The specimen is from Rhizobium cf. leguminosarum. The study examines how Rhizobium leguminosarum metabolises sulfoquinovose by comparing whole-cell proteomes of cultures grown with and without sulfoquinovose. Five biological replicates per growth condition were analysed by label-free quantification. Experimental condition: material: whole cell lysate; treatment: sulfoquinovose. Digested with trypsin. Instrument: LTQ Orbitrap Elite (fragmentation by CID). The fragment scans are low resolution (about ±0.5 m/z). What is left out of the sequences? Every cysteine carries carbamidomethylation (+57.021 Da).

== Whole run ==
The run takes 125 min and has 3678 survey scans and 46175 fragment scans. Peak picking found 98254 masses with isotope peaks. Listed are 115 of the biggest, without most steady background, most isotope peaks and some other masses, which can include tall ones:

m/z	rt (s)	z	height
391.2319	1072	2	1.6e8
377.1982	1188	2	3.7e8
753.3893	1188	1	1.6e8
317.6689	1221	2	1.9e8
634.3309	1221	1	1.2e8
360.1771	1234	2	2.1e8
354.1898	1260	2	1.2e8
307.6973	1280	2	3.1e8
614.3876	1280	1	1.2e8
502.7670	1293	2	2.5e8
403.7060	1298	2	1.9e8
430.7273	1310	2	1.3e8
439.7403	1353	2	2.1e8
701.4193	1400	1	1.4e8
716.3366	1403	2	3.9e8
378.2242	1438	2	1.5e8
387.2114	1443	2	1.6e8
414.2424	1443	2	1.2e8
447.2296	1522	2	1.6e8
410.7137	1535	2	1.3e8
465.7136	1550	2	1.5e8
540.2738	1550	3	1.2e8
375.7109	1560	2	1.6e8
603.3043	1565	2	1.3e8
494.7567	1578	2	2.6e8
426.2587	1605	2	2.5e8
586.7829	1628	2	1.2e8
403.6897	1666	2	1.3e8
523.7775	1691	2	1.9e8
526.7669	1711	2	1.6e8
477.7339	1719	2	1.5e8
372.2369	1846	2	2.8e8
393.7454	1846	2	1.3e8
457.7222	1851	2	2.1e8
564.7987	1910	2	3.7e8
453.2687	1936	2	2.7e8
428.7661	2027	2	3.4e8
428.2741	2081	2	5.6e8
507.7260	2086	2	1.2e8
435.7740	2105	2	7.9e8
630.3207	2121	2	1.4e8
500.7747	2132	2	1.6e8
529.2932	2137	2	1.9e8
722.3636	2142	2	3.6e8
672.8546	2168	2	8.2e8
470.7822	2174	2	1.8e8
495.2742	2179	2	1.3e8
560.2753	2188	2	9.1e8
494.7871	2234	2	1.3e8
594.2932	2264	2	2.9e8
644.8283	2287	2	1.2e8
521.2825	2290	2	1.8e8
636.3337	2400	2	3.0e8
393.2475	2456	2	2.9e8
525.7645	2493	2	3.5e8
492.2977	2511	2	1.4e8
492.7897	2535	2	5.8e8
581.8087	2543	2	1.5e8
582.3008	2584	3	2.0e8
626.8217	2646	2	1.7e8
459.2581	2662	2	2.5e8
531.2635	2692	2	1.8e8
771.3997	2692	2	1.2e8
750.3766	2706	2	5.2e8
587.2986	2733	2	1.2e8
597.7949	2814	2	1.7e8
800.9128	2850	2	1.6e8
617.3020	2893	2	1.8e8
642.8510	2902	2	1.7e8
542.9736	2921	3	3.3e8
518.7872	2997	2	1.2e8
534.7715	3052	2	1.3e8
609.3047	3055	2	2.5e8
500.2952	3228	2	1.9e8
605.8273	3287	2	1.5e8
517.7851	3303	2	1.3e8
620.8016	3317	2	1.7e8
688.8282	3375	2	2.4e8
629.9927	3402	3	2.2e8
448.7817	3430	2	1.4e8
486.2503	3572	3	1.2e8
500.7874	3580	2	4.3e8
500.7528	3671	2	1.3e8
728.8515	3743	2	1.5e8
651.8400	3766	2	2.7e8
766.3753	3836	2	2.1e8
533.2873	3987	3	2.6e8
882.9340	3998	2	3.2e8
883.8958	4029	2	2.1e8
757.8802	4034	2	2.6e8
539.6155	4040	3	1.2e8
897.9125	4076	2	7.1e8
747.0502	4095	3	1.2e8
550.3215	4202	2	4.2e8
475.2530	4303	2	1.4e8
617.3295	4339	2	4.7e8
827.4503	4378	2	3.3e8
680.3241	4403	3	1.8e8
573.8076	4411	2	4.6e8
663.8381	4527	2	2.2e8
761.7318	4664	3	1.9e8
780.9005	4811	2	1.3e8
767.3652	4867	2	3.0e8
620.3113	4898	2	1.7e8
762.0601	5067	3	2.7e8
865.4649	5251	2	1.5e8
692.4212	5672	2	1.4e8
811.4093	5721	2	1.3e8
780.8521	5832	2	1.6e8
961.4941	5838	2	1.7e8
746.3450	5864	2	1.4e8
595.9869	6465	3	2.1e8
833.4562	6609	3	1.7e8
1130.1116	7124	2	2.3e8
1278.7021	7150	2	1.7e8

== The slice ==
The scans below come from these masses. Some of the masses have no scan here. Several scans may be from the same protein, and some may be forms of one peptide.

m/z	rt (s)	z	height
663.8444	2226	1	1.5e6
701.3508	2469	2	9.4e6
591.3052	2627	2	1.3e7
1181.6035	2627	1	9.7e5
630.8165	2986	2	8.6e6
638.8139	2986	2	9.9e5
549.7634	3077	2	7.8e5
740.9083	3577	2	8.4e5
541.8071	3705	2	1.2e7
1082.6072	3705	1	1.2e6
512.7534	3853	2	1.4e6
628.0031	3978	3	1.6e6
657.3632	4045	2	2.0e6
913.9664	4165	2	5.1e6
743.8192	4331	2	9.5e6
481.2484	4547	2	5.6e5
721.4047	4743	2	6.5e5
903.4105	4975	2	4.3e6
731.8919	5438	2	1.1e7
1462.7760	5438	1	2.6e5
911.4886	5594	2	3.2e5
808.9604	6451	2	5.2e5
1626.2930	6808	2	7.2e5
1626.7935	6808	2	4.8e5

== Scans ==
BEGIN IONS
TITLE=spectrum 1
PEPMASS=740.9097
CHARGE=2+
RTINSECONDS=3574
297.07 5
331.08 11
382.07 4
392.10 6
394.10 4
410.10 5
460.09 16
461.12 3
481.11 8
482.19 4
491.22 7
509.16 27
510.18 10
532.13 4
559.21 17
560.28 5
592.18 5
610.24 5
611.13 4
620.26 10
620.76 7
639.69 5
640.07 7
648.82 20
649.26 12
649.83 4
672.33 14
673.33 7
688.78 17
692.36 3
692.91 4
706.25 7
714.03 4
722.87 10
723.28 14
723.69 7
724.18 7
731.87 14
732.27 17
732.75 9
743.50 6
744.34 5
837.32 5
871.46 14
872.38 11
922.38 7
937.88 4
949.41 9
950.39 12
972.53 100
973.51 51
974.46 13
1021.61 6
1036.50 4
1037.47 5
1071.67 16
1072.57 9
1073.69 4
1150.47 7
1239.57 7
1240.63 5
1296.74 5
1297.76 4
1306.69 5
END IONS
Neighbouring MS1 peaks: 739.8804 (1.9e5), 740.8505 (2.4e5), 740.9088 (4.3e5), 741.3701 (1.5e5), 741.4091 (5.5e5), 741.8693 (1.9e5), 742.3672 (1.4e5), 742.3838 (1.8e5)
Assignments: {"972.53": "y9", "973.51": "y9 iso1", "509.16": "b6", "648.82": "y13 2+", "559.21": "y5", "1071.67": "y10", "460.09": "y4", "731.87": "precursor-H2O 2+", "871.46": "y8", "672.33": "y6", "331.08": "y3", "620.26": "y12 2+", "510.18": "b6 iso1", "1072.57": "y10 iso1", "481.11": "a6", "491.22": "b6-H2O", "1239.57": "y12", "1150.47": "b12", "922.38": "b10", "673.33": "y6 iso1", "743.50": "y7", "392.10": "b5-H2O", "1021.61": "b11", "610.24": "b7", "1306.69": "b14", "410.10": "b5", "560.28": "y5 iso1", "1296.74": "y13", "592.18": "b7-H2O", "1240.63": "y12 iso1", "382.07": "a5", "1297.76": "y13 iso1", "461.12": "y4 iso1", "692.36": "y14 2+"}
Sequence: PSGPAVTQALVEGVR
Posterior probability: 0.99

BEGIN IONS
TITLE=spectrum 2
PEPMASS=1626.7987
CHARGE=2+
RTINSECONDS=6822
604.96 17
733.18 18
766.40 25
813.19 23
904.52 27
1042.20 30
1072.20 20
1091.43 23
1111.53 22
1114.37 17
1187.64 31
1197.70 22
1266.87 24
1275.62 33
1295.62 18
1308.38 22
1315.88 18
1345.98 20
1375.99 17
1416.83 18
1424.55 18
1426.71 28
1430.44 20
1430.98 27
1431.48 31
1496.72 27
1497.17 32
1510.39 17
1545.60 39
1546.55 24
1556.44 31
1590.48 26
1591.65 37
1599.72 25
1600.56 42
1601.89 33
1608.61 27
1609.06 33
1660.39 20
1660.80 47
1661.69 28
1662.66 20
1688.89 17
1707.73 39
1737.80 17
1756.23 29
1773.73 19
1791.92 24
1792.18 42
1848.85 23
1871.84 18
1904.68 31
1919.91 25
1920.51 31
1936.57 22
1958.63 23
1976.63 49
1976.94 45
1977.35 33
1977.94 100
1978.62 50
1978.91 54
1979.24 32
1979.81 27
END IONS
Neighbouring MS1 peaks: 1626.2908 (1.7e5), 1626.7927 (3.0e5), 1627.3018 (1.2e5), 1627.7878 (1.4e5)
Assignments: {"1976.63": "y18", "1660.80": "y15", "1792.18": "y16", "1545.60": "y14", "1591.65": "b15", "1275.62": "b12", "1661.69": "y15 iso1", "1430.98": "y13", "1919.91": "y17", "1546.55": "y14 iso1", "1111.53": "b11-NH3", "1936.57": "b18", "1315.88": "y12"}
Sequence: SDSQVIN(+0.98)QLAAFGQMDDDEGTVLSQVELLK picked at isotope +1
Posterior probability: 0.30
Next best: SDSQ(+0.98)VINQLAAFGQMDDDEGTVLSQVELLK picked at isotope +1 0.10; SDSQVINQ(+0.98)LAAFGQMDDDEGTVLSQVELLK picked at isotope +1 0.10; SRLAAAYM(+15.99)DASPEPALMGETAVVMSLMGPIR picked at isotope +1 0.10; something else 0.40

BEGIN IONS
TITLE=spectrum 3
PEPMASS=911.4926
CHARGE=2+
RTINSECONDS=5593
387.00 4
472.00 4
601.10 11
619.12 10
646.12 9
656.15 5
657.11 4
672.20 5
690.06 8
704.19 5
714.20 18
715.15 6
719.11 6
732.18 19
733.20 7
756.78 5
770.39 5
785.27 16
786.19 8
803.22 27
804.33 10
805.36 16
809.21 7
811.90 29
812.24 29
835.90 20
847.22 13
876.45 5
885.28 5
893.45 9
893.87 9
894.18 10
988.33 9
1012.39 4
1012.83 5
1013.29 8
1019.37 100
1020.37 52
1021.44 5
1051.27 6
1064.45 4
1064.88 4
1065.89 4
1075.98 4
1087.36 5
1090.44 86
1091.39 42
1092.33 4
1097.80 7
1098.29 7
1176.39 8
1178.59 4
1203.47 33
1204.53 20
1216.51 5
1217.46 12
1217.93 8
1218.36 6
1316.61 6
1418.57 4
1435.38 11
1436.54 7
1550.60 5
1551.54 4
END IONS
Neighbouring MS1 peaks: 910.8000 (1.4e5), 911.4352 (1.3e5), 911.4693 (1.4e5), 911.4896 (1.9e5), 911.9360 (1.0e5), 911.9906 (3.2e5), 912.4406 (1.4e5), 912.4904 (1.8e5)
Assignments: {"1019.37": "y9", "1090.44": "y10", "1020.37": "y9 iso1", "1091.39": "y10 iso1", "1203.47": "y11", "803.22": "b8", "1204.53": "y11 iso1", "732.18": "b7", "714.20": "b7-H2O", "785.27": "b8-H2O", "601.10": "b6-H2O", "619.12": "b6", "804.33": "b8 iso1", "646.12": "y6", "786.19": "b8-H2O iso1", "1013.29": "b10", "1176.39": "b11", "733.20": "b7 iso1", "809.21": "y7", "1316.61": "y12", "704.19": "a7", "387.00": "b4-H2O"}
Sequence: FGAETLIAPLYGNLSQK
Posterior probability: 0.90

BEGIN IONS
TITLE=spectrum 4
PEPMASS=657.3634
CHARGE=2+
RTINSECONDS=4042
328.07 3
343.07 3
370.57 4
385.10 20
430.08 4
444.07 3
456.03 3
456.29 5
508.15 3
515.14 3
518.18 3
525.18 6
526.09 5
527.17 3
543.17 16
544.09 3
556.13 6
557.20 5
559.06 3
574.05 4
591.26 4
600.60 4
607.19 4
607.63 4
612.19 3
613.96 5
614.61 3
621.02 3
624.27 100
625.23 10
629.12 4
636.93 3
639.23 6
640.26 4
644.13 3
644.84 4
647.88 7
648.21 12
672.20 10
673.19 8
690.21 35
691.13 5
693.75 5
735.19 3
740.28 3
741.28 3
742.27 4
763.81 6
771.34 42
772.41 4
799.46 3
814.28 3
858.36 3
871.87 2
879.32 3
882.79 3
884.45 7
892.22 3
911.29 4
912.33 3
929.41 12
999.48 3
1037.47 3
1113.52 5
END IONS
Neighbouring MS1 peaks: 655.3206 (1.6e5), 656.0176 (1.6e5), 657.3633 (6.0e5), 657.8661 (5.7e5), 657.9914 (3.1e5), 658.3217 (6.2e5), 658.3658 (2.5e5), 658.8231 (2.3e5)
Assignments: {"624.27": "y6", "771.34": "y7", "690.21": "b6", "385.10": "y3", "543.17": "b5", "648.21": "precursor-H2O 2+", "929.41": "b9", "625.23": "y6 iso1", "672.20": "b6-H2O", "884.45": "y8", "525.18": "b5-H2O", "456.29": "y4", "1113.52": "y10", "691.13": "b6 iso1", "430.08": "b4", "772.41": "y7 iso1", "911.29": "b9-H2O", "858.36": "b8", "999.48": "y9", "544.09": "b5 iso1", "515.14": "a5"}
Sequence: VTNDLFPAAPLR
Posterior probability: 0.99

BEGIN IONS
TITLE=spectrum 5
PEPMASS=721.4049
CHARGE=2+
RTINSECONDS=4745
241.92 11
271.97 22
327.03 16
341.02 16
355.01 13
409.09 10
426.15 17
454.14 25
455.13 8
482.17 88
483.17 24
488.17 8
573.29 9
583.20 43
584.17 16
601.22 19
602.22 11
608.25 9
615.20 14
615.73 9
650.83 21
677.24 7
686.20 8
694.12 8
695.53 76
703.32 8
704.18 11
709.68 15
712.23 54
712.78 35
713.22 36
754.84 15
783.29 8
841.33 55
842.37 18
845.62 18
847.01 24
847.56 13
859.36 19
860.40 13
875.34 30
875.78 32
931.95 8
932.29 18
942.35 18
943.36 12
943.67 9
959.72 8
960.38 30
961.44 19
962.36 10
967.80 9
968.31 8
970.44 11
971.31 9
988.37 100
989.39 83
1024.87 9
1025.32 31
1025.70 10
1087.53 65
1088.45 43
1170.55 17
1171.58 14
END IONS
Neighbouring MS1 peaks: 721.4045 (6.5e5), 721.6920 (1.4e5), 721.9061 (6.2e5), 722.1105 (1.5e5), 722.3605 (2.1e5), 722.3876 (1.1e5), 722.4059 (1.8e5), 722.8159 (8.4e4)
Assignments: {"988.37": "y8", "482.17": "y4", "1087.53": "y9", "841.33": "y7", "1088.45": "y9 iso1", "583.20": "y5", "960.38": "b9", "454.14": "b5", "483.17": "y4 iso1", "271.97": "y2", "859.36": "b8", "961.44": "b9 iso1", "601.22": "b6", "842.37": "y7 iso1", "942.35": "b9-H2O", "1170.55": "b11", "426.15": "a5", "584.17": "y5 iso1", "327.03": "a4", "1171.58": "b11 iso1", "860.40": "b8 iso1", "355.01": "b4", "943.36": "b9-H2O iso1", "241.92": "b3", "573.29": "a6", "455.13": "b5 iso1", "694.12": "y6-H2O"}
Sequence: LGAIVFEETPLPR
Posterior probability: 0.99

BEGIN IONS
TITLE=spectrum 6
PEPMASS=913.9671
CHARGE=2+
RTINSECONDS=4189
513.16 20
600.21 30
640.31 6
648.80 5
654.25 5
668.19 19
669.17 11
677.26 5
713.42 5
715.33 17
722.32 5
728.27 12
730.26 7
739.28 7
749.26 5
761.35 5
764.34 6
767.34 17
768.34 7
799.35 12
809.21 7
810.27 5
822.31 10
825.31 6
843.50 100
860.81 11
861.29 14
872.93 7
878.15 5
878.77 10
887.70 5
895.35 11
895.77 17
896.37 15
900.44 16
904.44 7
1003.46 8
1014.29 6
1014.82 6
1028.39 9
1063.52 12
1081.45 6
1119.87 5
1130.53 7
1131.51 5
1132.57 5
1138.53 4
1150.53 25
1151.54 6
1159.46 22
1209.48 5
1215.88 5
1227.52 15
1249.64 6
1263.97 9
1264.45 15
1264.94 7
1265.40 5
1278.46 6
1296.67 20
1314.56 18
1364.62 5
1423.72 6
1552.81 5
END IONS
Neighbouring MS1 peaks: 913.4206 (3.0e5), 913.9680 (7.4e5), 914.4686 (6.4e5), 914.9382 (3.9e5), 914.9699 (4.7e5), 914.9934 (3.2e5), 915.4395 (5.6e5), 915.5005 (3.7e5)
Assignments: {"600.21": "y6", "1150.53": "y11", "513.16": "y5", "1314.56": "b12", "900.44": "y9", "1227.52": "b11", "728.27": "y7", "799.35": "y8", "1063.52": "y10", "1028.39": "b9", "739.28": "y14 2+", "1249.64": "y12", "1081.45": "b10-H2O", "764.34": "b7", "1151.54": "y11 iso1", "677.26": "b6", "1209.48": "b11-H2O", "1364.62": "y13"}
Sequence: SYVLDVSYTAQSPGLAR
Posterior probability: 0.99

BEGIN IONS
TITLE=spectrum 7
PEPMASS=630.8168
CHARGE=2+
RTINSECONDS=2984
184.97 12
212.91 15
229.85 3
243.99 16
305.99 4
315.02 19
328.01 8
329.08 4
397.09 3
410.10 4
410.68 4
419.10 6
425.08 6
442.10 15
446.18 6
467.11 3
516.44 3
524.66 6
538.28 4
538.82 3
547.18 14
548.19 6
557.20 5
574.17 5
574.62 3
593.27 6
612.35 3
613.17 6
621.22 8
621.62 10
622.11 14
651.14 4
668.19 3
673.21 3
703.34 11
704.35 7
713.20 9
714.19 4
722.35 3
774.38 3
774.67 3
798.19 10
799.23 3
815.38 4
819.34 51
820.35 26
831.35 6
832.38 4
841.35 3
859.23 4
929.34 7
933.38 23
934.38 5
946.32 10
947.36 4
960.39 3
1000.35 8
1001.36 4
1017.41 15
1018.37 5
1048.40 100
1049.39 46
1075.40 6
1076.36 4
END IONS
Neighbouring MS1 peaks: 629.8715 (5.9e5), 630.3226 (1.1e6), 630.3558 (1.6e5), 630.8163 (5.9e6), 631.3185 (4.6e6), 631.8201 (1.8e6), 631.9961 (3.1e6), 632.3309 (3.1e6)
Assignments: {"1048.40": "y9", "819.34": "y7", "1049.39": "y9 iso1", "820.35": "y7 iso1", "933.38": "y8", "315.02": "y3", "243.99": "y2", "442.10": "b4", "212.91": "b2", "1017.41": "b9", "184.97": "a2", "798.19": "b7-NH3", "621.62": "precursor-H2O 2+", "946.32": "b8", "1000.35": "b9-NH3", "328.01": "b3", "929.34": "b8-NH3", "446.18": "y4", "593.27": "y5", "524.66": "y9 2+", "425.08": "b4-NH3", "574.17": "y10 2+", "934.38": "y8 iso1", "1018.37": "b9 iso1", "651.14": "b6-NH3", "947.36": "b8 iso1", "815.38": "b7", "410.10": "y7 2+", "1001.36": "b9-NH3 iso1", "799.23": "b7-NH3 iso1", "668.19": "b6", "722.35": "y6", "467.11": "y8 2+"}
Sequence: LVDNPEFMAPK
Posterior probability: 0.99

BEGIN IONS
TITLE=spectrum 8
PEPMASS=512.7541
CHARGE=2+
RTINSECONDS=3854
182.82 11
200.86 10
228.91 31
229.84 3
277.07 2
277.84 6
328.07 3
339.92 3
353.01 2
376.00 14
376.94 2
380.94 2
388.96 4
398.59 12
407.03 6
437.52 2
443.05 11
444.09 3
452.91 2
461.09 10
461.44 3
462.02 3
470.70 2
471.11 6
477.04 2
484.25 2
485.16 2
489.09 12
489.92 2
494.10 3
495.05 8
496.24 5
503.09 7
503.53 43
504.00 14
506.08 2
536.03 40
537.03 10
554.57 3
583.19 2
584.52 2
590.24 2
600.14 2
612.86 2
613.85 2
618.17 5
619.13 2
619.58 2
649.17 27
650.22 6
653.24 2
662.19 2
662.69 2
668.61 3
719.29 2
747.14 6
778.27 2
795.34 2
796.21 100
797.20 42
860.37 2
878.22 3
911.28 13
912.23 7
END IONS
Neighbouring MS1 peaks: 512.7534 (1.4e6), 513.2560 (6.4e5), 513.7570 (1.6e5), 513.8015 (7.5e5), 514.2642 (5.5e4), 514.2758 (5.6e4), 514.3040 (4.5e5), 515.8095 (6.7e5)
Assignments: {"796.21": "y6", "503.53": "precursor-H2O 2+", "797.20": "y6 iso1", "536.03": "y4", "228.91": "b2", "649.17": "y5", "376.00": "b3", "911.28": "y7", "489.09": "b4", "398.59": "y6 2+", "537.03": "y4 iso1", "200.86": "a2", "461.09": "a4", "912.23": "y7 iso1", "650.22": "y5 iso1", "747.14": "b6", "277.84": "y2", "407.03": "y3", "471.11": "b4-H2O", "618.17": "b5", "388.96": "y3-H2O", "878.22": "b7", "489.92": "b4 iso1", "619.13": "b5 iso1", "600.14": "b5-H2O", "376.94": "b3 iso1"}
Sequence: LDFIEEMK
Posterior probability: 0.99

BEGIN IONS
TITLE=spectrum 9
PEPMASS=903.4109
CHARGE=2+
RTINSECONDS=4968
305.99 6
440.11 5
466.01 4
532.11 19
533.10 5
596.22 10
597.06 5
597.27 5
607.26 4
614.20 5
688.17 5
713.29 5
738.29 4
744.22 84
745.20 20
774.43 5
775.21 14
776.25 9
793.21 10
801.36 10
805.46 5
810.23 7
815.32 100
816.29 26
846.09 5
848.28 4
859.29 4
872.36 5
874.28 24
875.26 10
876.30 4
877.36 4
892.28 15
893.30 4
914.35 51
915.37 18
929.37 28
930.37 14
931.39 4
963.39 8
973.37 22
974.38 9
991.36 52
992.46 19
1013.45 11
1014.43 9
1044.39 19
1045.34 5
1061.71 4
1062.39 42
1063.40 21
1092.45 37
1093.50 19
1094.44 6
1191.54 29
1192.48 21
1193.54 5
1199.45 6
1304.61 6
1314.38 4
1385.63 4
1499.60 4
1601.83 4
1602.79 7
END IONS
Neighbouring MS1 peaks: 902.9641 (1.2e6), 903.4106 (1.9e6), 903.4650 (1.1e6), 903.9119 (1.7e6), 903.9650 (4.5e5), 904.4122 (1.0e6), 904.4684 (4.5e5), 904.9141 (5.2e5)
Assignments: {"815.32": "y7", "744.22": "y6", "991.36": "b9", "914.35": "y8", "1062.39": "b10", "816.29": "y7 iso1", "874.28": "b8-H2O", "973.37": "b9-H2O", "1063.40": "b10 iso1", "745.20": "y6 iso1", "992.46": "b9 iso1", "532.11": "y4", "1044.39": "b10-H2O", "915.37": "y8 iso1", "892.28": "b8", "775.21": "b7-H2O", "1013.45": "y9", "875.26": "b8-H2O iso1", "793.21": "b7", "1014.43": "y9 iso1", "776.25": "b7-H2O iso1", "974.38": "b9-H2O iso1", "963.39": "a9", "305.99": "y2", "1199.45": "y11", "1045.34": "b10-H2O iso1", "533.10": "y4 iso1", "893.30": "b8 iso1", "1314.38": "y12", "607.26": "b5", "1385.63": "y13"}
Sequence: SWFADDAVVAPDPEMR
Posterior probability: 0.99

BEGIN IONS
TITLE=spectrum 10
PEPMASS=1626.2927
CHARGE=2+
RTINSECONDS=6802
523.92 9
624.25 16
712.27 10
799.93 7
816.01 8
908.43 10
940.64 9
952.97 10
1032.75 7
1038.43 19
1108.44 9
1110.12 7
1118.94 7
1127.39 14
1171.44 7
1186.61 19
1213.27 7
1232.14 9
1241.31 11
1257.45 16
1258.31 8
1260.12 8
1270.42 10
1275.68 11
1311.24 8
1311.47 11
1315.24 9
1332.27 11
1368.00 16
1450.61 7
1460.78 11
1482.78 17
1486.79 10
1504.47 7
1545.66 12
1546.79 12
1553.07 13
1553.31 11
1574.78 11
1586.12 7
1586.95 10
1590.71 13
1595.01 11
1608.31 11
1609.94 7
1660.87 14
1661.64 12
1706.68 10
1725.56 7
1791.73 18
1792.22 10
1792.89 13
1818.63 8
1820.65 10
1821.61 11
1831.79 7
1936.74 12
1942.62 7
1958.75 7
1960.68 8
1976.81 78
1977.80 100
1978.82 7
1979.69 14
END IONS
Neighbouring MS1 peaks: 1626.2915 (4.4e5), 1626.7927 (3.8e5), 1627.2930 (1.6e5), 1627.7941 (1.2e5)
Assignments: {"1977.80": "y18 iso1", "1976.81": "y18", "1186.61": "y11", "1791.73": "y16", "1368.00": "y25 2+", "1257.45": "b12-H2O", "1660.87": "y15", "1545.66": "y14", "1936.74": "b18", "1546.79": "y14 iso1", "1311.47": "y24 2+", "1574.78": "b15-NH3", "1275.68": "b12", "1460.78": "b14", "1706.68": "b16", "712.27": "y6-NH3", "1258.31": "b12-H2O iso1", "1958.75": "y18-H2O"}
Sequence: SDSQVIN(+0.98)QLAAFGQMDDDEGTVLSQVELLK
Posterior probability: 0.45
Next best: SDSQVINQLAAFGQMDDDEGTVLSQVELLK picked at isotope +1 0.15; SDSQVINQ(+0.98)LAAFGQMDDDEGTVLSQVELLK 0.15; SDSQ(+0.98)VINQLAAFGQMDDDEGTVLSQVELLK 0.10; something else 0.15
A deamidated peptide is hard to tell from a heavier isotope of the unmodified one.

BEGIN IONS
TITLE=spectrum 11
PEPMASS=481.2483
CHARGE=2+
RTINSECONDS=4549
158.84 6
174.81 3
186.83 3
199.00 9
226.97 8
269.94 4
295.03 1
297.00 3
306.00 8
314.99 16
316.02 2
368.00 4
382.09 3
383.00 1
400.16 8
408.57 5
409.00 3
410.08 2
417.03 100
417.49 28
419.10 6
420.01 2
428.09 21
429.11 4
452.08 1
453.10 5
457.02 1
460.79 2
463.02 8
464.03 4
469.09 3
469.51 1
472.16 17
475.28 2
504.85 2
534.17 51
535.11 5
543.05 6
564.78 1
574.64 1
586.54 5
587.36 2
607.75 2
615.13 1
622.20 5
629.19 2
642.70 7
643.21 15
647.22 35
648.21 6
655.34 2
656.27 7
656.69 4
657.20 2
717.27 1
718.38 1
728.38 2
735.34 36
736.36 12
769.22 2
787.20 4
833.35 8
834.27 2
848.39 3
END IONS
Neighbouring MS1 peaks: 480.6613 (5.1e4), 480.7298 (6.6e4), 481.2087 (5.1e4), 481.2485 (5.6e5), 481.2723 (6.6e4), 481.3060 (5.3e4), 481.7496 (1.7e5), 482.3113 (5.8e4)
Assignments: {"417.03": "y6 2+", "534.17": "y4", "647.22": "y5", "428.09": "b4", "472.16": "precursor-H2O 2+", "314.99": "b3", "306.00": "y2", "833.35": "y6", "656.27": "b6", "648.21": "y5 iso1", "419.10": "y3", "543.05": "b5", "535.11": "y4 iso1", "787.20": "b7", "429.11": "b4 iso1", "297.00": "b3-H2O", "420.01": "y3 iso1", "834.27": "y6 iso1"}
Sequence: GAWLDLMR
Posterior probability: 0.99

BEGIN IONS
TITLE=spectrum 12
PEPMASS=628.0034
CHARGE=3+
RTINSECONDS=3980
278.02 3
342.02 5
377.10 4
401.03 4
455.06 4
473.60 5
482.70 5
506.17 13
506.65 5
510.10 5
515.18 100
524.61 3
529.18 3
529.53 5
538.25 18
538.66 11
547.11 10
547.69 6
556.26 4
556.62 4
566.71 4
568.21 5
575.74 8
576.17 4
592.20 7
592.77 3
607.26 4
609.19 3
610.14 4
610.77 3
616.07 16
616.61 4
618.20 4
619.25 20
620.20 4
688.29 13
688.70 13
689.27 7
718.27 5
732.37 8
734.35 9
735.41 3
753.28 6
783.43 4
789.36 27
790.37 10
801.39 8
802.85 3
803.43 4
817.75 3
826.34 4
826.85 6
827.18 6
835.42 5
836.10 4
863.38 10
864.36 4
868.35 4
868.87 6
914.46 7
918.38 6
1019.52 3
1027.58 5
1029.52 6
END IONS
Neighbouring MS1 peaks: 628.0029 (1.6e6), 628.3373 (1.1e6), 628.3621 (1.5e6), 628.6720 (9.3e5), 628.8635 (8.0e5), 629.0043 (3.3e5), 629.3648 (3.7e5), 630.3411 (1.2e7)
Assignments: {"789.36": "y7", "619.25": "y5", "538.25": "b5", "506.17": "y4", "688.70": "b13 2+", "538.66": "b10-H2O 2+ or b10-NH3 2+", "863.38": "b8", "547.11": "b10 2+", "790.37": "y7 iso1", "734.35": "b7", "575.74": "b11 2+", "732.37": "y6", "753.28": "b14 2+", "918.38": "y8", "482.70": "b9 2+", "620.20": "y5 iso1", "377.10": "y3", "868.35": "b16 2+", "864.36": "b8 iso1", "1019.52": "y9", "735.41": "b7 iso1", "802.85": "b15 2+", "278.02": "y2"}
Sequence: IVSHTPVETEGLLEVMK
Posterior probability: 0.99

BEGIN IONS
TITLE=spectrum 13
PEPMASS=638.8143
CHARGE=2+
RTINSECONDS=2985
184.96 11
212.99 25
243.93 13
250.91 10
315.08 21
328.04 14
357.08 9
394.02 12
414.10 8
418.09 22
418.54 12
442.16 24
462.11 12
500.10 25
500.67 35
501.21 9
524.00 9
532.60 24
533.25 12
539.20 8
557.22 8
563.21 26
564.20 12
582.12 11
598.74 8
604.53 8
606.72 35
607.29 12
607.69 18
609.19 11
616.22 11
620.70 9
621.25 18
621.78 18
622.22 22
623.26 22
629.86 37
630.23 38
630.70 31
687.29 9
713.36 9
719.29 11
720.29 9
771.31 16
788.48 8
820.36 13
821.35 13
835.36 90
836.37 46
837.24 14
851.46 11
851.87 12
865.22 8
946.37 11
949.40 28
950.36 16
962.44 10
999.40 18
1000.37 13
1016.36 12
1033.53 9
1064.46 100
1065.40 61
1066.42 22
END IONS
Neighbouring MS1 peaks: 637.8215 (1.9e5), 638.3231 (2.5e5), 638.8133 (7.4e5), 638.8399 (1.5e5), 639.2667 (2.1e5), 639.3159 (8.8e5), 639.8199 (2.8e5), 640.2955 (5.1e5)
Against scan 7, this peptide measures about 16.00 Da heavier. Recurring here: scan 7's b2, b3, b4 and y3. Shifted by that mass: that scan's b8 to 962.44, b9 to 1033.53, y4 to 462.11, y5 to 609.19, y7 to 835.36.
Assignments: {"1064.46": "y9", "835.36": "y7", "1065.40": "y9 iso1", "836.37": "y7 iso1", "630.23": "precursor-H2O 2+", "949.40": "y8", "212.99": "b2", "442.16": "b4", "315.08": "y3", "950.36": "y8 iso1", "328.04": "b3", "1016.36": "b9-NH3", "462.11": "y4", "609.19": "y5", "962.44": "b8", "1033.53": "b9", "414.10": "a4", "539.20": "b5"}
Sequence: LVDNPEFM(+15.99)APK
Posterior probability: 0.99

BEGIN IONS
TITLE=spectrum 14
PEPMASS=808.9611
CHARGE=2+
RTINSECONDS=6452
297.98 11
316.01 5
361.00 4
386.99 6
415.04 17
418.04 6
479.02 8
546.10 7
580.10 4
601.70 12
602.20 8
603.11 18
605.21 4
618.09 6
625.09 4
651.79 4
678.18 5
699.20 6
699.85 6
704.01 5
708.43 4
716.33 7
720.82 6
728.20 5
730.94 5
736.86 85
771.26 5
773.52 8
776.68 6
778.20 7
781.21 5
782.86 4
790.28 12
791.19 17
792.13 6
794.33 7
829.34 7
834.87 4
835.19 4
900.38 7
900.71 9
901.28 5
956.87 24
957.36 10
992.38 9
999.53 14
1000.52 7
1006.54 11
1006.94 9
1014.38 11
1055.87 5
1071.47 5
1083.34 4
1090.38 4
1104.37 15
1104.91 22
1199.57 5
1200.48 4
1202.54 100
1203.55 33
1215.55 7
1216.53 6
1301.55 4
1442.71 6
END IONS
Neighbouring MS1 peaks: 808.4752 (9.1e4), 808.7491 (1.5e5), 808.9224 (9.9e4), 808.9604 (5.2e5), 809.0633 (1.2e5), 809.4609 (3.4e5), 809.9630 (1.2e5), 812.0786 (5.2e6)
Assignments: {"1202.54": "y10", "1203.55": "y10 iso1", "603.11": "y5", "415.04": "b4", "601.70": "y10 2+", "297.98": "b3-H2O", "1014.38": "b9", "992.38": "y8", "829.34": "y7", "716.33": "y6", "546.10": "y4", "699.20": "y6-NH3", "1442.71": "b13", "418.04": "y3", "1071.47": "b10", "316.01": "b3", "1199.57": "b11", "361.00": "y2", "1200.48": "b11 iso1", "1301.55": "y11"}
Sequence: TTLVPLYLLGQGWR
Posterior probability: 0.99

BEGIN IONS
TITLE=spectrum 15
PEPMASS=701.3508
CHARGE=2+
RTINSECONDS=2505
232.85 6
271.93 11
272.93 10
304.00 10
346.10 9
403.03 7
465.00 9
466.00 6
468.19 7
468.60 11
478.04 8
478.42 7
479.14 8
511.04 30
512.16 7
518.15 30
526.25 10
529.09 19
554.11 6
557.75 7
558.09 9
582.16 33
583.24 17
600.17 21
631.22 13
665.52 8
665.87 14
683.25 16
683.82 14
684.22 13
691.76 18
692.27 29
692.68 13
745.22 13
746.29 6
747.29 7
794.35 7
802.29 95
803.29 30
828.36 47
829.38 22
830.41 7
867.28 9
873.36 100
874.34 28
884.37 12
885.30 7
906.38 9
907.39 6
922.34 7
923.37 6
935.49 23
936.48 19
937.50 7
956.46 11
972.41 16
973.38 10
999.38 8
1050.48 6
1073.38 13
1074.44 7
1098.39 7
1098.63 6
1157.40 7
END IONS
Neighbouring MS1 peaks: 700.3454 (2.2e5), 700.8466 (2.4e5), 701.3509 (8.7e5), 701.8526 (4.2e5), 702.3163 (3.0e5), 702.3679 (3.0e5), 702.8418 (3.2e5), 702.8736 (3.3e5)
Assignments: {"873.36": "y8", "802.29": "y7", "582.16": "b7-H2O", "518.15": "y4", "803.29": "y7 iso1", "511.04": "b6-H2O", "692.27": "precursor-H2O 2+", "874.34": "y8 iso1", "600.17": "b7", "529.09": "b6", "583.24": "b7-H2O iso1", "972.41": "y9", "745.22": "y6", "1073.38": "y10", "631.22": "y5", "884.37": "b10", "304.00": "y2", "973.38": "y9 iso1", "867.28": "b10-NH3", "999.38": "b11", "403.03": "y3", "885.30": "b10 iso1", "1074.44": "y10 iso1", "1098.39": "b12", "746.29": "y6 iso1"}
Sequence: GAAETVAGNIDVER
Posterior probability: 0.99

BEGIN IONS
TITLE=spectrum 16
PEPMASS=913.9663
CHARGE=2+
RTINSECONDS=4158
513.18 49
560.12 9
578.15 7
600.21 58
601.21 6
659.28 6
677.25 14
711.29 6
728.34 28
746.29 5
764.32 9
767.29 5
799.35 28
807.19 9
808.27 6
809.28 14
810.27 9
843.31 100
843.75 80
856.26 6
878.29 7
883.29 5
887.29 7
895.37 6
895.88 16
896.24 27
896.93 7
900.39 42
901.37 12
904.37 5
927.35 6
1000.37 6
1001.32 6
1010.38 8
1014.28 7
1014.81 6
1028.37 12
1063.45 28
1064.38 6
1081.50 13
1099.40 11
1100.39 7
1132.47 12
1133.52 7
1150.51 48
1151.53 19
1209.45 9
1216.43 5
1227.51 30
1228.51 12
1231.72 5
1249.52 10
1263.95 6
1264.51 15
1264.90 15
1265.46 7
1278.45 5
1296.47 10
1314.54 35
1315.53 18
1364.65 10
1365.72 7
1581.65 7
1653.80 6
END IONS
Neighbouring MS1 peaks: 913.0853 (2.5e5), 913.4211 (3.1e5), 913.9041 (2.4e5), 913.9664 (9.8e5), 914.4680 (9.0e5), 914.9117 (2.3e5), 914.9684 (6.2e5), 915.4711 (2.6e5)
Same precursor as scan 6. The peaks in common include scan 6's y6, y7, y8, y9, y10, y11, y12 and y13.
Assignments: {"600.21": "y6", "513.18": "y5", "1150.51": "y11", "900.39": "y9", "1314.54": "b12", "1227.51": "b11", "728.34": "y7", "799.35": "y8", "1063.45": "y10", "1151.53": "y11 iso1", "1315.53": "b12 iso1", "677.25": "b6", "1081.50": "b10-H2O", "901.37": "y9 iso1", "1228.51": "b11 iso1", "1028.37": "b9", "1132.47": "y11-H2O", "1099.40": "b10", "1296.47": "b12-H2O", "1249.52": "y12", "1364.65": "y13", "560.12": "b5-H2O", "1209.45": "b11-H2O", "764.32": "b7", "1010.38": "b9-H2O", "1365.72": "y13 iso1", "578.15": "b5", "1100.39": "b10 iso1", "1581.65": "b15", "1000.37": "a9", "659.28": "b6-H2O", "1064.38": "y10 iso1", "601.21": "y6 iso1", "711.29": "y7-NH3", "927.35": "b8", "746.29": "b7-H2O", "883.29": "y9-NH3"}
Sequence: SYVLDVSYTAQSPGLAR
Posterior probability: 0.99

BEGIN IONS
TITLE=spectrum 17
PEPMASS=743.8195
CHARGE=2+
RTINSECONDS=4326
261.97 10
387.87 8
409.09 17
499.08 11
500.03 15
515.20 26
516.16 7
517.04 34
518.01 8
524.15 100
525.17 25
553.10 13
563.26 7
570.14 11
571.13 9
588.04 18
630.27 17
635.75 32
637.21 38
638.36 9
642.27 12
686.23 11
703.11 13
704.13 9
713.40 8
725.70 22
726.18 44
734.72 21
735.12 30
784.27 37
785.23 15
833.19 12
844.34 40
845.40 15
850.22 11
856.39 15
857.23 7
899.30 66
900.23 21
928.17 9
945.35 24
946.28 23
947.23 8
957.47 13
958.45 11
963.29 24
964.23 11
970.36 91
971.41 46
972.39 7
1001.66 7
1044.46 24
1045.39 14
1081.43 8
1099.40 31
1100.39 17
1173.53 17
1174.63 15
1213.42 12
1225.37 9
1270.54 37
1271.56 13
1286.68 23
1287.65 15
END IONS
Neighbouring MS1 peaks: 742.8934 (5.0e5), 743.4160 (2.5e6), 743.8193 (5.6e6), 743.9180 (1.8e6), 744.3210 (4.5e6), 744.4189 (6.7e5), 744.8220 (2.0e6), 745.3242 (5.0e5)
Assignments: {"524.15": "y4", "970.36": "y8", "899.30": "y7", "971.41": "y8 iso1", "637.21": "y5", "784.27": "y6", "1270.54": "y11", "517.04": "b5", "635.75": "y11 2+", "1099.40": "y9", "735.12": "precursor-H2O 2+", "525.17": "y4 iso1", "963.29": "b9", "945.35": "b9-H2O", "900.23": "y7 iso1", "588.04": "b6", "1100.39": "y9 iso1", "409.09": "y3", "785.23": "y6 iso1", "500.03": "b5-NH3", "1271.56": "y11 iso1", "703.11": "b7", "833.19": "b8-NH3", "1213.42": "y10", "499.08": "b5-H2O", "570.14": "b6-H2O", "850.22": "b8", "964.23": "b9 iso1", "261.97": "y2", "1225.37": "b11", "638.36": "y5 iso1", "518.01": "b5 iso1"}
Sequence: DTGNEADFIDFDK
Posterior probability: 0.99

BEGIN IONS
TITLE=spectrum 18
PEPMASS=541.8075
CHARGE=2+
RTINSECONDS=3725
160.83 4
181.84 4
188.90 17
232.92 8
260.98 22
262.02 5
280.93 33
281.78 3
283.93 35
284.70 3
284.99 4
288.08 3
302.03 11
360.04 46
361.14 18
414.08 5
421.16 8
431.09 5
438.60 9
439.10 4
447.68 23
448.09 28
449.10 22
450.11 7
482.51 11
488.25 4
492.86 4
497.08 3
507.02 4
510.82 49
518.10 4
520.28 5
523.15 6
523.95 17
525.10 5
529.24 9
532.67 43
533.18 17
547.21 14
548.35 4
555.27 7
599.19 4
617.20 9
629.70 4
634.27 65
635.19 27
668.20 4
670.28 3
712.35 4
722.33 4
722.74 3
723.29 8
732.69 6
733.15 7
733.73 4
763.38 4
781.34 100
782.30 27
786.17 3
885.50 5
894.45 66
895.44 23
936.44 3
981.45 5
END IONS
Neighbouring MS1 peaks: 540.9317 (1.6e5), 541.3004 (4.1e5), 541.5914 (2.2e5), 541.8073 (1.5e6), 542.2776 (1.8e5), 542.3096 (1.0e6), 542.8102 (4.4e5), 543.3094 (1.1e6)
Assignments: {"781.34": "y7", "894.45": "y8", "634.27": "y6", "532.67": "precursor-H2O 2+", "448.09": "y4", "782.30": "y7 iso1", "447.68": "y8 2+", "895.44": "y8 iso1", "449.10": "b4", "361.14": "y3", "188.90": "b2", "547.21": "y5", "302.03": "b3", "529.24": "y5-H2O", "438.60": "y8-H2O 2+", "617.20": "b6-H2O or y6-NH3", "421.16": "a4", "450.11": "b4 iso1", "981.45": "y9", "722.33": "b7", "548.35": "y5 iso1", "518.10": "b5-H2O", "763.38": "y7-H2O", "936.44": "b9"}
Sequence: TSLFSVSTLK
Posterior probability: 0.99

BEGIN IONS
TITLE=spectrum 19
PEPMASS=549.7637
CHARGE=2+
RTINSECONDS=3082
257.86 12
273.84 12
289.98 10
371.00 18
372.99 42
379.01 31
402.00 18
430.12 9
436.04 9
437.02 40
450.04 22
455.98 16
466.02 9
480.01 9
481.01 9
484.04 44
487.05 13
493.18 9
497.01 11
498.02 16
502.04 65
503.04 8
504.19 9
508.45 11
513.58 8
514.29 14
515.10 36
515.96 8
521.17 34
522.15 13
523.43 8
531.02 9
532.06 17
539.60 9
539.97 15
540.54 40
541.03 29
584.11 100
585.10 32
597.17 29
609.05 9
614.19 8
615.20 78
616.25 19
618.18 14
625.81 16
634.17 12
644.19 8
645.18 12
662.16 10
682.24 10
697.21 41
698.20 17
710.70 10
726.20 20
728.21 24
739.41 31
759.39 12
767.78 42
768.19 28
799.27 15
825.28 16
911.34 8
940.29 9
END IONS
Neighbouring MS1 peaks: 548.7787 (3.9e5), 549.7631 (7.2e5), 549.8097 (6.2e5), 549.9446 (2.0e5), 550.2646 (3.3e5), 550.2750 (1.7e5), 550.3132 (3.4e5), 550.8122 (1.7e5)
Assignments: {"584.11": "y4", "697.21": "y5", "540.54": "precursor-H2O 2+", "437.02": "y3", "515.10": "b5", "585.10": "y4 iso1", "402.00": "b4", "698.20": "y5 iso1", "825.28": "y6", "273.84": "b3", "645.18": "b6-NH3", "497.01": "b5-H2O", "662.16": "b6", "289.98": "y2", "940.29": "y7", "515.96": "b5 iso1", "644.19": "b6-H2O"}
Sequence: TGDQIFFDR
Posterior probability: 0.99

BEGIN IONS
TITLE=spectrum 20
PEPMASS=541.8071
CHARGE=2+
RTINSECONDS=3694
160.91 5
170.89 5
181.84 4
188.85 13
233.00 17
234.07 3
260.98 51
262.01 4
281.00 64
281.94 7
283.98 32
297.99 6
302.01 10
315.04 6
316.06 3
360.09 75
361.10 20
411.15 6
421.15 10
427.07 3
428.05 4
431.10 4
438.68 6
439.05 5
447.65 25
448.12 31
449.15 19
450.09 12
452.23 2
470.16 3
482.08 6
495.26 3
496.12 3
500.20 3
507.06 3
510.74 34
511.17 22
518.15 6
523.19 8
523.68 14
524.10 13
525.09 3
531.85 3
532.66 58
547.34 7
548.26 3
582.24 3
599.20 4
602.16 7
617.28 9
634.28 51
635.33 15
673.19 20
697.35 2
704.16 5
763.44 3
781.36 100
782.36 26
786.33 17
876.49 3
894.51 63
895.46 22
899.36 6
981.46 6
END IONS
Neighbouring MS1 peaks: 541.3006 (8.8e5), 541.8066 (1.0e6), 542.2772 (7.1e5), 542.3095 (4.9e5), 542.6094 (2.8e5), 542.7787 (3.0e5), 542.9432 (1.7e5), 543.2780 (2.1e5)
The same precursor as scan 18. The peaks in common include that scan's b3, y4, y5, y6, y7, y8, y8 2+ and y9.
Assignments: {"781.36": "y7", "894.51": "y8", "532.66": "precursor-H2O 2+", "634.28": "y6", "283.98": "b3-H2O", "448.12": "y4", "782.36": "y7 iso1", "447.65": "y8 2+", "895.46": "y8 iso1", "188.85": "b2", "302.01": "b3", "421.15": "a4", "617.28": "b6-H2O or y6-NH3", "547.34": "y5", "981.46": "y9", "518.15": "b5-H2O", "704.16": "b7-H2O", "170.89": "b2-H2O", "160.91": "a2", "763.44": "y7-H2O", "876.49": "y8-H2O", "548.26": "y5 iso1"}
Sequence: TSLFSVSTLK
Posterior probability: 0.99

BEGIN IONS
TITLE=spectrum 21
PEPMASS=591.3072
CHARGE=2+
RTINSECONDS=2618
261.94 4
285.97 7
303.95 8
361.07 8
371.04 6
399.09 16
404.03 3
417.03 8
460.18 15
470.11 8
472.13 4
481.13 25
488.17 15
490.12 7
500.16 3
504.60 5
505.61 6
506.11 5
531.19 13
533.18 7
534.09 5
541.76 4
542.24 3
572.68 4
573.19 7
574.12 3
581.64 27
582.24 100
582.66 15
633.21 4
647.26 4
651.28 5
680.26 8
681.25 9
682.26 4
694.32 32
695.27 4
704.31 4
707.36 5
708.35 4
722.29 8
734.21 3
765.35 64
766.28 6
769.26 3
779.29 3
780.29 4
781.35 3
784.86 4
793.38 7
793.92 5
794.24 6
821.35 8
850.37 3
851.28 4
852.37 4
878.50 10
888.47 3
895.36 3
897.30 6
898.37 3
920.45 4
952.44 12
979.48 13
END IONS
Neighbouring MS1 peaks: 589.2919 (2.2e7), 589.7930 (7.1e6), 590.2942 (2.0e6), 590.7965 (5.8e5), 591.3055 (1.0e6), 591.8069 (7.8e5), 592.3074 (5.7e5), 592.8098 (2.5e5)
Assignments: {"582.24": "precursor-H2O 2+", "765.35": "y7", "694.32": "y6", "399.09": "b4-H2O", "488.17": "b5", "460.18": "y4", "979.48": "y9", "531.19": "y5", "878.50": "y8", "470.11": "b5-H2O", "417.03": "b4", "303.95": "b3", "821.35": "b8", "722.29": "b7", "361.07": "y3", "285.97": "b3-H2O", "793.38": "a8", "766.28": "y7 iso1", "651.28": "b6", "920.45": "b9", "704.31": "b7-H2O", "695.27": "y6 iso1", "633.21": "b6-H2O"}
Sequence: SDTIAYAVVDK
Posterior probability: 0.99

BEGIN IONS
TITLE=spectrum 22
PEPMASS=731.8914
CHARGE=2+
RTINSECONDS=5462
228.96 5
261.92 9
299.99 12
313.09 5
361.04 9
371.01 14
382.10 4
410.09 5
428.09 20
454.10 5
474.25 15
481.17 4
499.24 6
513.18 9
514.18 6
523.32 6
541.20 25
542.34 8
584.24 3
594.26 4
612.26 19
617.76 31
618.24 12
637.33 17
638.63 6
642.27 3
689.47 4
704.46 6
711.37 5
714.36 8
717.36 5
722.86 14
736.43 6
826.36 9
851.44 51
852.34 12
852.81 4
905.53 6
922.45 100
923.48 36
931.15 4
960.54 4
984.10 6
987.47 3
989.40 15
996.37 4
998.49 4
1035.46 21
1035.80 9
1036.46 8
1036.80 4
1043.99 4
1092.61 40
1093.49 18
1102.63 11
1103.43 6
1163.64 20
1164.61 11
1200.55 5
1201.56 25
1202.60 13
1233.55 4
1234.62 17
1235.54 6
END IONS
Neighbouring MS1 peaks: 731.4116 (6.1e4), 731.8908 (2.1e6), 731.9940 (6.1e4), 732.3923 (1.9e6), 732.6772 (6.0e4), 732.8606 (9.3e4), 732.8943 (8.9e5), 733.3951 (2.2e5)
Assignments: {"922.45": "y8", "851.44": "y7", "1092.61": "y10", "923.48": "y8 iso1", "617.76": "y12 2+", "541.20": "b6", "1201.56": "b12", "1035.46": "y9", "1163.64": "y11", "428.09": "b5", "612.26": "b7", "1093.49": "y10 iso1", "1234.62": "y12", "637.33": "y5", "474.25": "y4", "989.40": "b10", "371.01": "b4", "722.86": "precursor-H2O 2+", "1202.60": "b12 iso1", "299.99": "b3", "852.34": "y7 iso1", "1102.63": "b11", "1164.61": "y11 iso1", "261.92": "y2", "361.04": "y3", "513.18": "a6", "826.36": "b9", "542.34": "b6 iso1", "736.43": "y6", "523.32": "b6-H2O", "905.53": "y8-NH3", "1235.54": "y12 iso1", "1103.43": "b11 iso1", "410.09": "b5-H2O", "228.96": "b2", "594.26": "b7-H2O", "584.24": "a7"}
Sequence: DIAAGIADVYLVDK
Posterior probability: 0.99

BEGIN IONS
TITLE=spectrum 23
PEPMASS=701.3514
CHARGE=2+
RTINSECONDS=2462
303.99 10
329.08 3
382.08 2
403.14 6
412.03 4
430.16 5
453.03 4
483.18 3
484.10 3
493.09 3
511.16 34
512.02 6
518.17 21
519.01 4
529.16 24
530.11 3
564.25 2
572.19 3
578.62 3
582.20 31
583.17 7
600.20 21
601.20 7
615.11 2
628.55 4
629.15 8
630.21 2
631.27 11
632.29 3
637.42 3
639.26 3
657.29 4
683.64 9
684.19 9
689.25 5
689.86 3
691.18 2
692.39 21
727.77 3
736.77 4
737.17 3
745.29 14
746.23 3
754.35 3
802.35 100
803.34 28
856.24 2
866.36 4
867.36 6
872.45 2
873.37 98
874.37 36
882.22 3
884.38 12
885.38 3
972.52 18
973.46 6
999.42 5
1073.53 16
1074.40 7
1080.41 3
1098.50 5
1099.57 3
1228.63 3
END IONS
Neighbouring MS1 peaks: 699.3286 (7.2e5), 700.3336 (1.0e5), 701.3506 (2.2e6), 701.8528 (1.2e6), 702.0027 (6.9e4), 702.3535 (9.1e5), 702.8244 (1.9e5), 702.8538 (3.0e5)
Same precursor as scan 15. Recurring here: scan 15's y3, y4, y5, y6, y7, y8, y9 and y10.
Assignments: {"802.35": "y7", "873.37": "y8", "874.37": "y8 iso1", "511.16": "b6-H2O", "582.20": "b7-H2O", "803.34": "y7 iso1", "529.16": "b6", "600.20": "b7", "518.17": "y4", "692.39": "precursor-H2O 2+", "972.52": "y9", "1073.53": "y10", "745.29": "y6", "884.38": "b10", "631.27": "y5", "303.99": "y2", "601.20": "b7 iso1", "1074.40": "y10 iso1", "583.17": "b7-H2O iso1", "867.36": "b10-NH3", "403.14": "y3", "973.46": "y9 iso1", "512.02": "b6-H2O iso1", "999.42": "b11", "430.16": "b5", "1098.50": "b12", "519.01": "y4 iso1", "657.29": "b8", "412.03": "b5-H2O", "866.36": "b10-H2O", "1099.57": "b12 iso1", "746.23": "y6 iso1", "885.38": "b10 iso1", "639.26": "b8-H2O", "329.08": "b4", "754.35": "b9-NH3", "632.29": "y5 iso1", "530.11": "b6 iso1", "572.19": "a7", "1080.41": "b12-H2O"}
Sequence: GAAETVAGNIDVER
Posterior probability: 0.99

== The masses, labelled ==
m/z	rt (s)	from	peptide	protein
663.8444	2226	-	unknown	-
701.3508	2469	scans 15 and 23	GAAETVAGNIDVER	non-specific protein-tyrosine kinase (A0A7Y2W7U8)
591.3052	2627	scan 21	SDTIAYAVVDK	non-specific protein-tyrosine kinase (A0A7Y2W7U8)
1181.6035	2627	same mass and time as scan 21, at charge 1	SDTIAYAVVDK	non-specific protein-tyrosine kinase (A0A7Y2W7U8)
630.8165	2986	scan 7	LVDNPEFMAPK	non-specific protein-tyrosine kinase (A0A7Y2W7U8)
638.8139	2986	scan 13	LVDNPEFM(+15.99)APK	non-specific protein-tyrosine kinase (A0A7Y2W7U8)
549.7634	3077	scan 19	TGDQIFFDR	ATP-dependent helicase HrpB (A0A179BT05)
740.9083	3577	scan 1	PSGPAVTQALVEGVR	ATP-dependent helicase HrpB (A0A179BT05)
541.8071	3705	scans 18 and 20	TSLFSVSTLK	non-specific protein-tyrosine kinase (A0A7Y2W7U8)
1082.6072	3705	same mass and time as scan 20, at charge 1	TSLFSVSTLK	non-specific protein-tyrosine kinase (A0A7Y2W7U8)
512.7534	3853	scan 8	LDFIEEMK	Exodeoxyribonuclease III (A0A2K9Z9D3)
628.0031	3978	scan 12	IVSHTPVETEGLLEVMK	Exodeoxyribonuclease III (A0A2K9Z9D3)
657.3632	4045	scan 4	VTNDLFPAAPLR	Exodeoxyribonuclease III (A0A2K9Z9D3)
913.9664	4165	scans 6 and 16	SYVLDVSYTAQSPGLAR	non-specific protein-tyrosine kinase (A0A7Y2W7U8)
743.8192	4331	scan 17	DTGNEADFIDFDK	non-specific protein-tyrosine kinase (A0A7Y2W7U8)
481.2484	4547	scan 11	GAWLDLMR	Exodeoxyribonuclease III (A0A2K9Z9D3)
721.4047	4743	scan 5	LGAIVFEETPLPR	ATP-dependent helicase HrpB (A0A179BT05)
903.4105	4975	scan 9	SWFADDAVVAPDPEMR	non-specific protein-tyrosine kinase (A0A7Y2W7U8)
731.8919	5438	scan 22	DIAAGIADVYLVDK	non-specific protein-tyrosine kinase (A0A7Y2W7U8)
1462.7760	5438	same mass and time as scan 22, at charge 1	DIAAGIADVYLVDK	non-specific protein-tyrosine kinase (A0A7Y2W7U8)
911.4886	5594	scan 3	FGAETLIAPLYGNLSQK	ATP-dependent helicase HrpB (A0A179BT05)
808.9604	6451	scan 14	TTLVPLYLLGQGWR	ATP-dependent helicase HrpB (A0A179BT05)
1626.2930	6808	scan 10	SDSQVIN(+0.98)QLAAFGQMDDDEGTVLSQVELLK (uncertain)	non-specific protein-tyrosine kinase (A0A7Y2W7U8)
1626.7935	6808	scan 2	SDSQVIN(+0.98)QLAAFGQMDDDEGTVLSQVELLK picked at isotope +1 (only a guess)	non-specific protein-tyrosine kinase (A0A7Y2W7U8), if the peptide is right

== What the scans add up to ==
- Scans 1, 3, 5, 14 and 19: 5 peptides of ATP-dependent helicase HrpB (A4U53_21350, A0A179BT05, Rhizobium leguminosarum). These scans cover residues 40-53, 243-259, 582-590 and 603-630 of its 821 residues.
- Scans 4, 8, 11 and 12: 4 peptides of Exodeoxyribonuclease III (CUJ84_Chr004560, A0A2K9Z9D3, Rhizobium leguminosarum). These scans cover residues 41-52, 132-139, 175-191 and 193-200 of its 269 residues.
- Scans 6, 7, 9, 10, 13, 15, 16, 17, 18, 20, 21, 22 and 23: 9 peptides of non-specific protein-tyrosine kinase (HLI17_26515, A0A7Y2W7U8, Rhizobium laguerreae). These scans cover residues 16-28, 73-113, 116-136, 143-158, 161-174 and 178-208 of its 758 residues. Scan 2 may belong here too.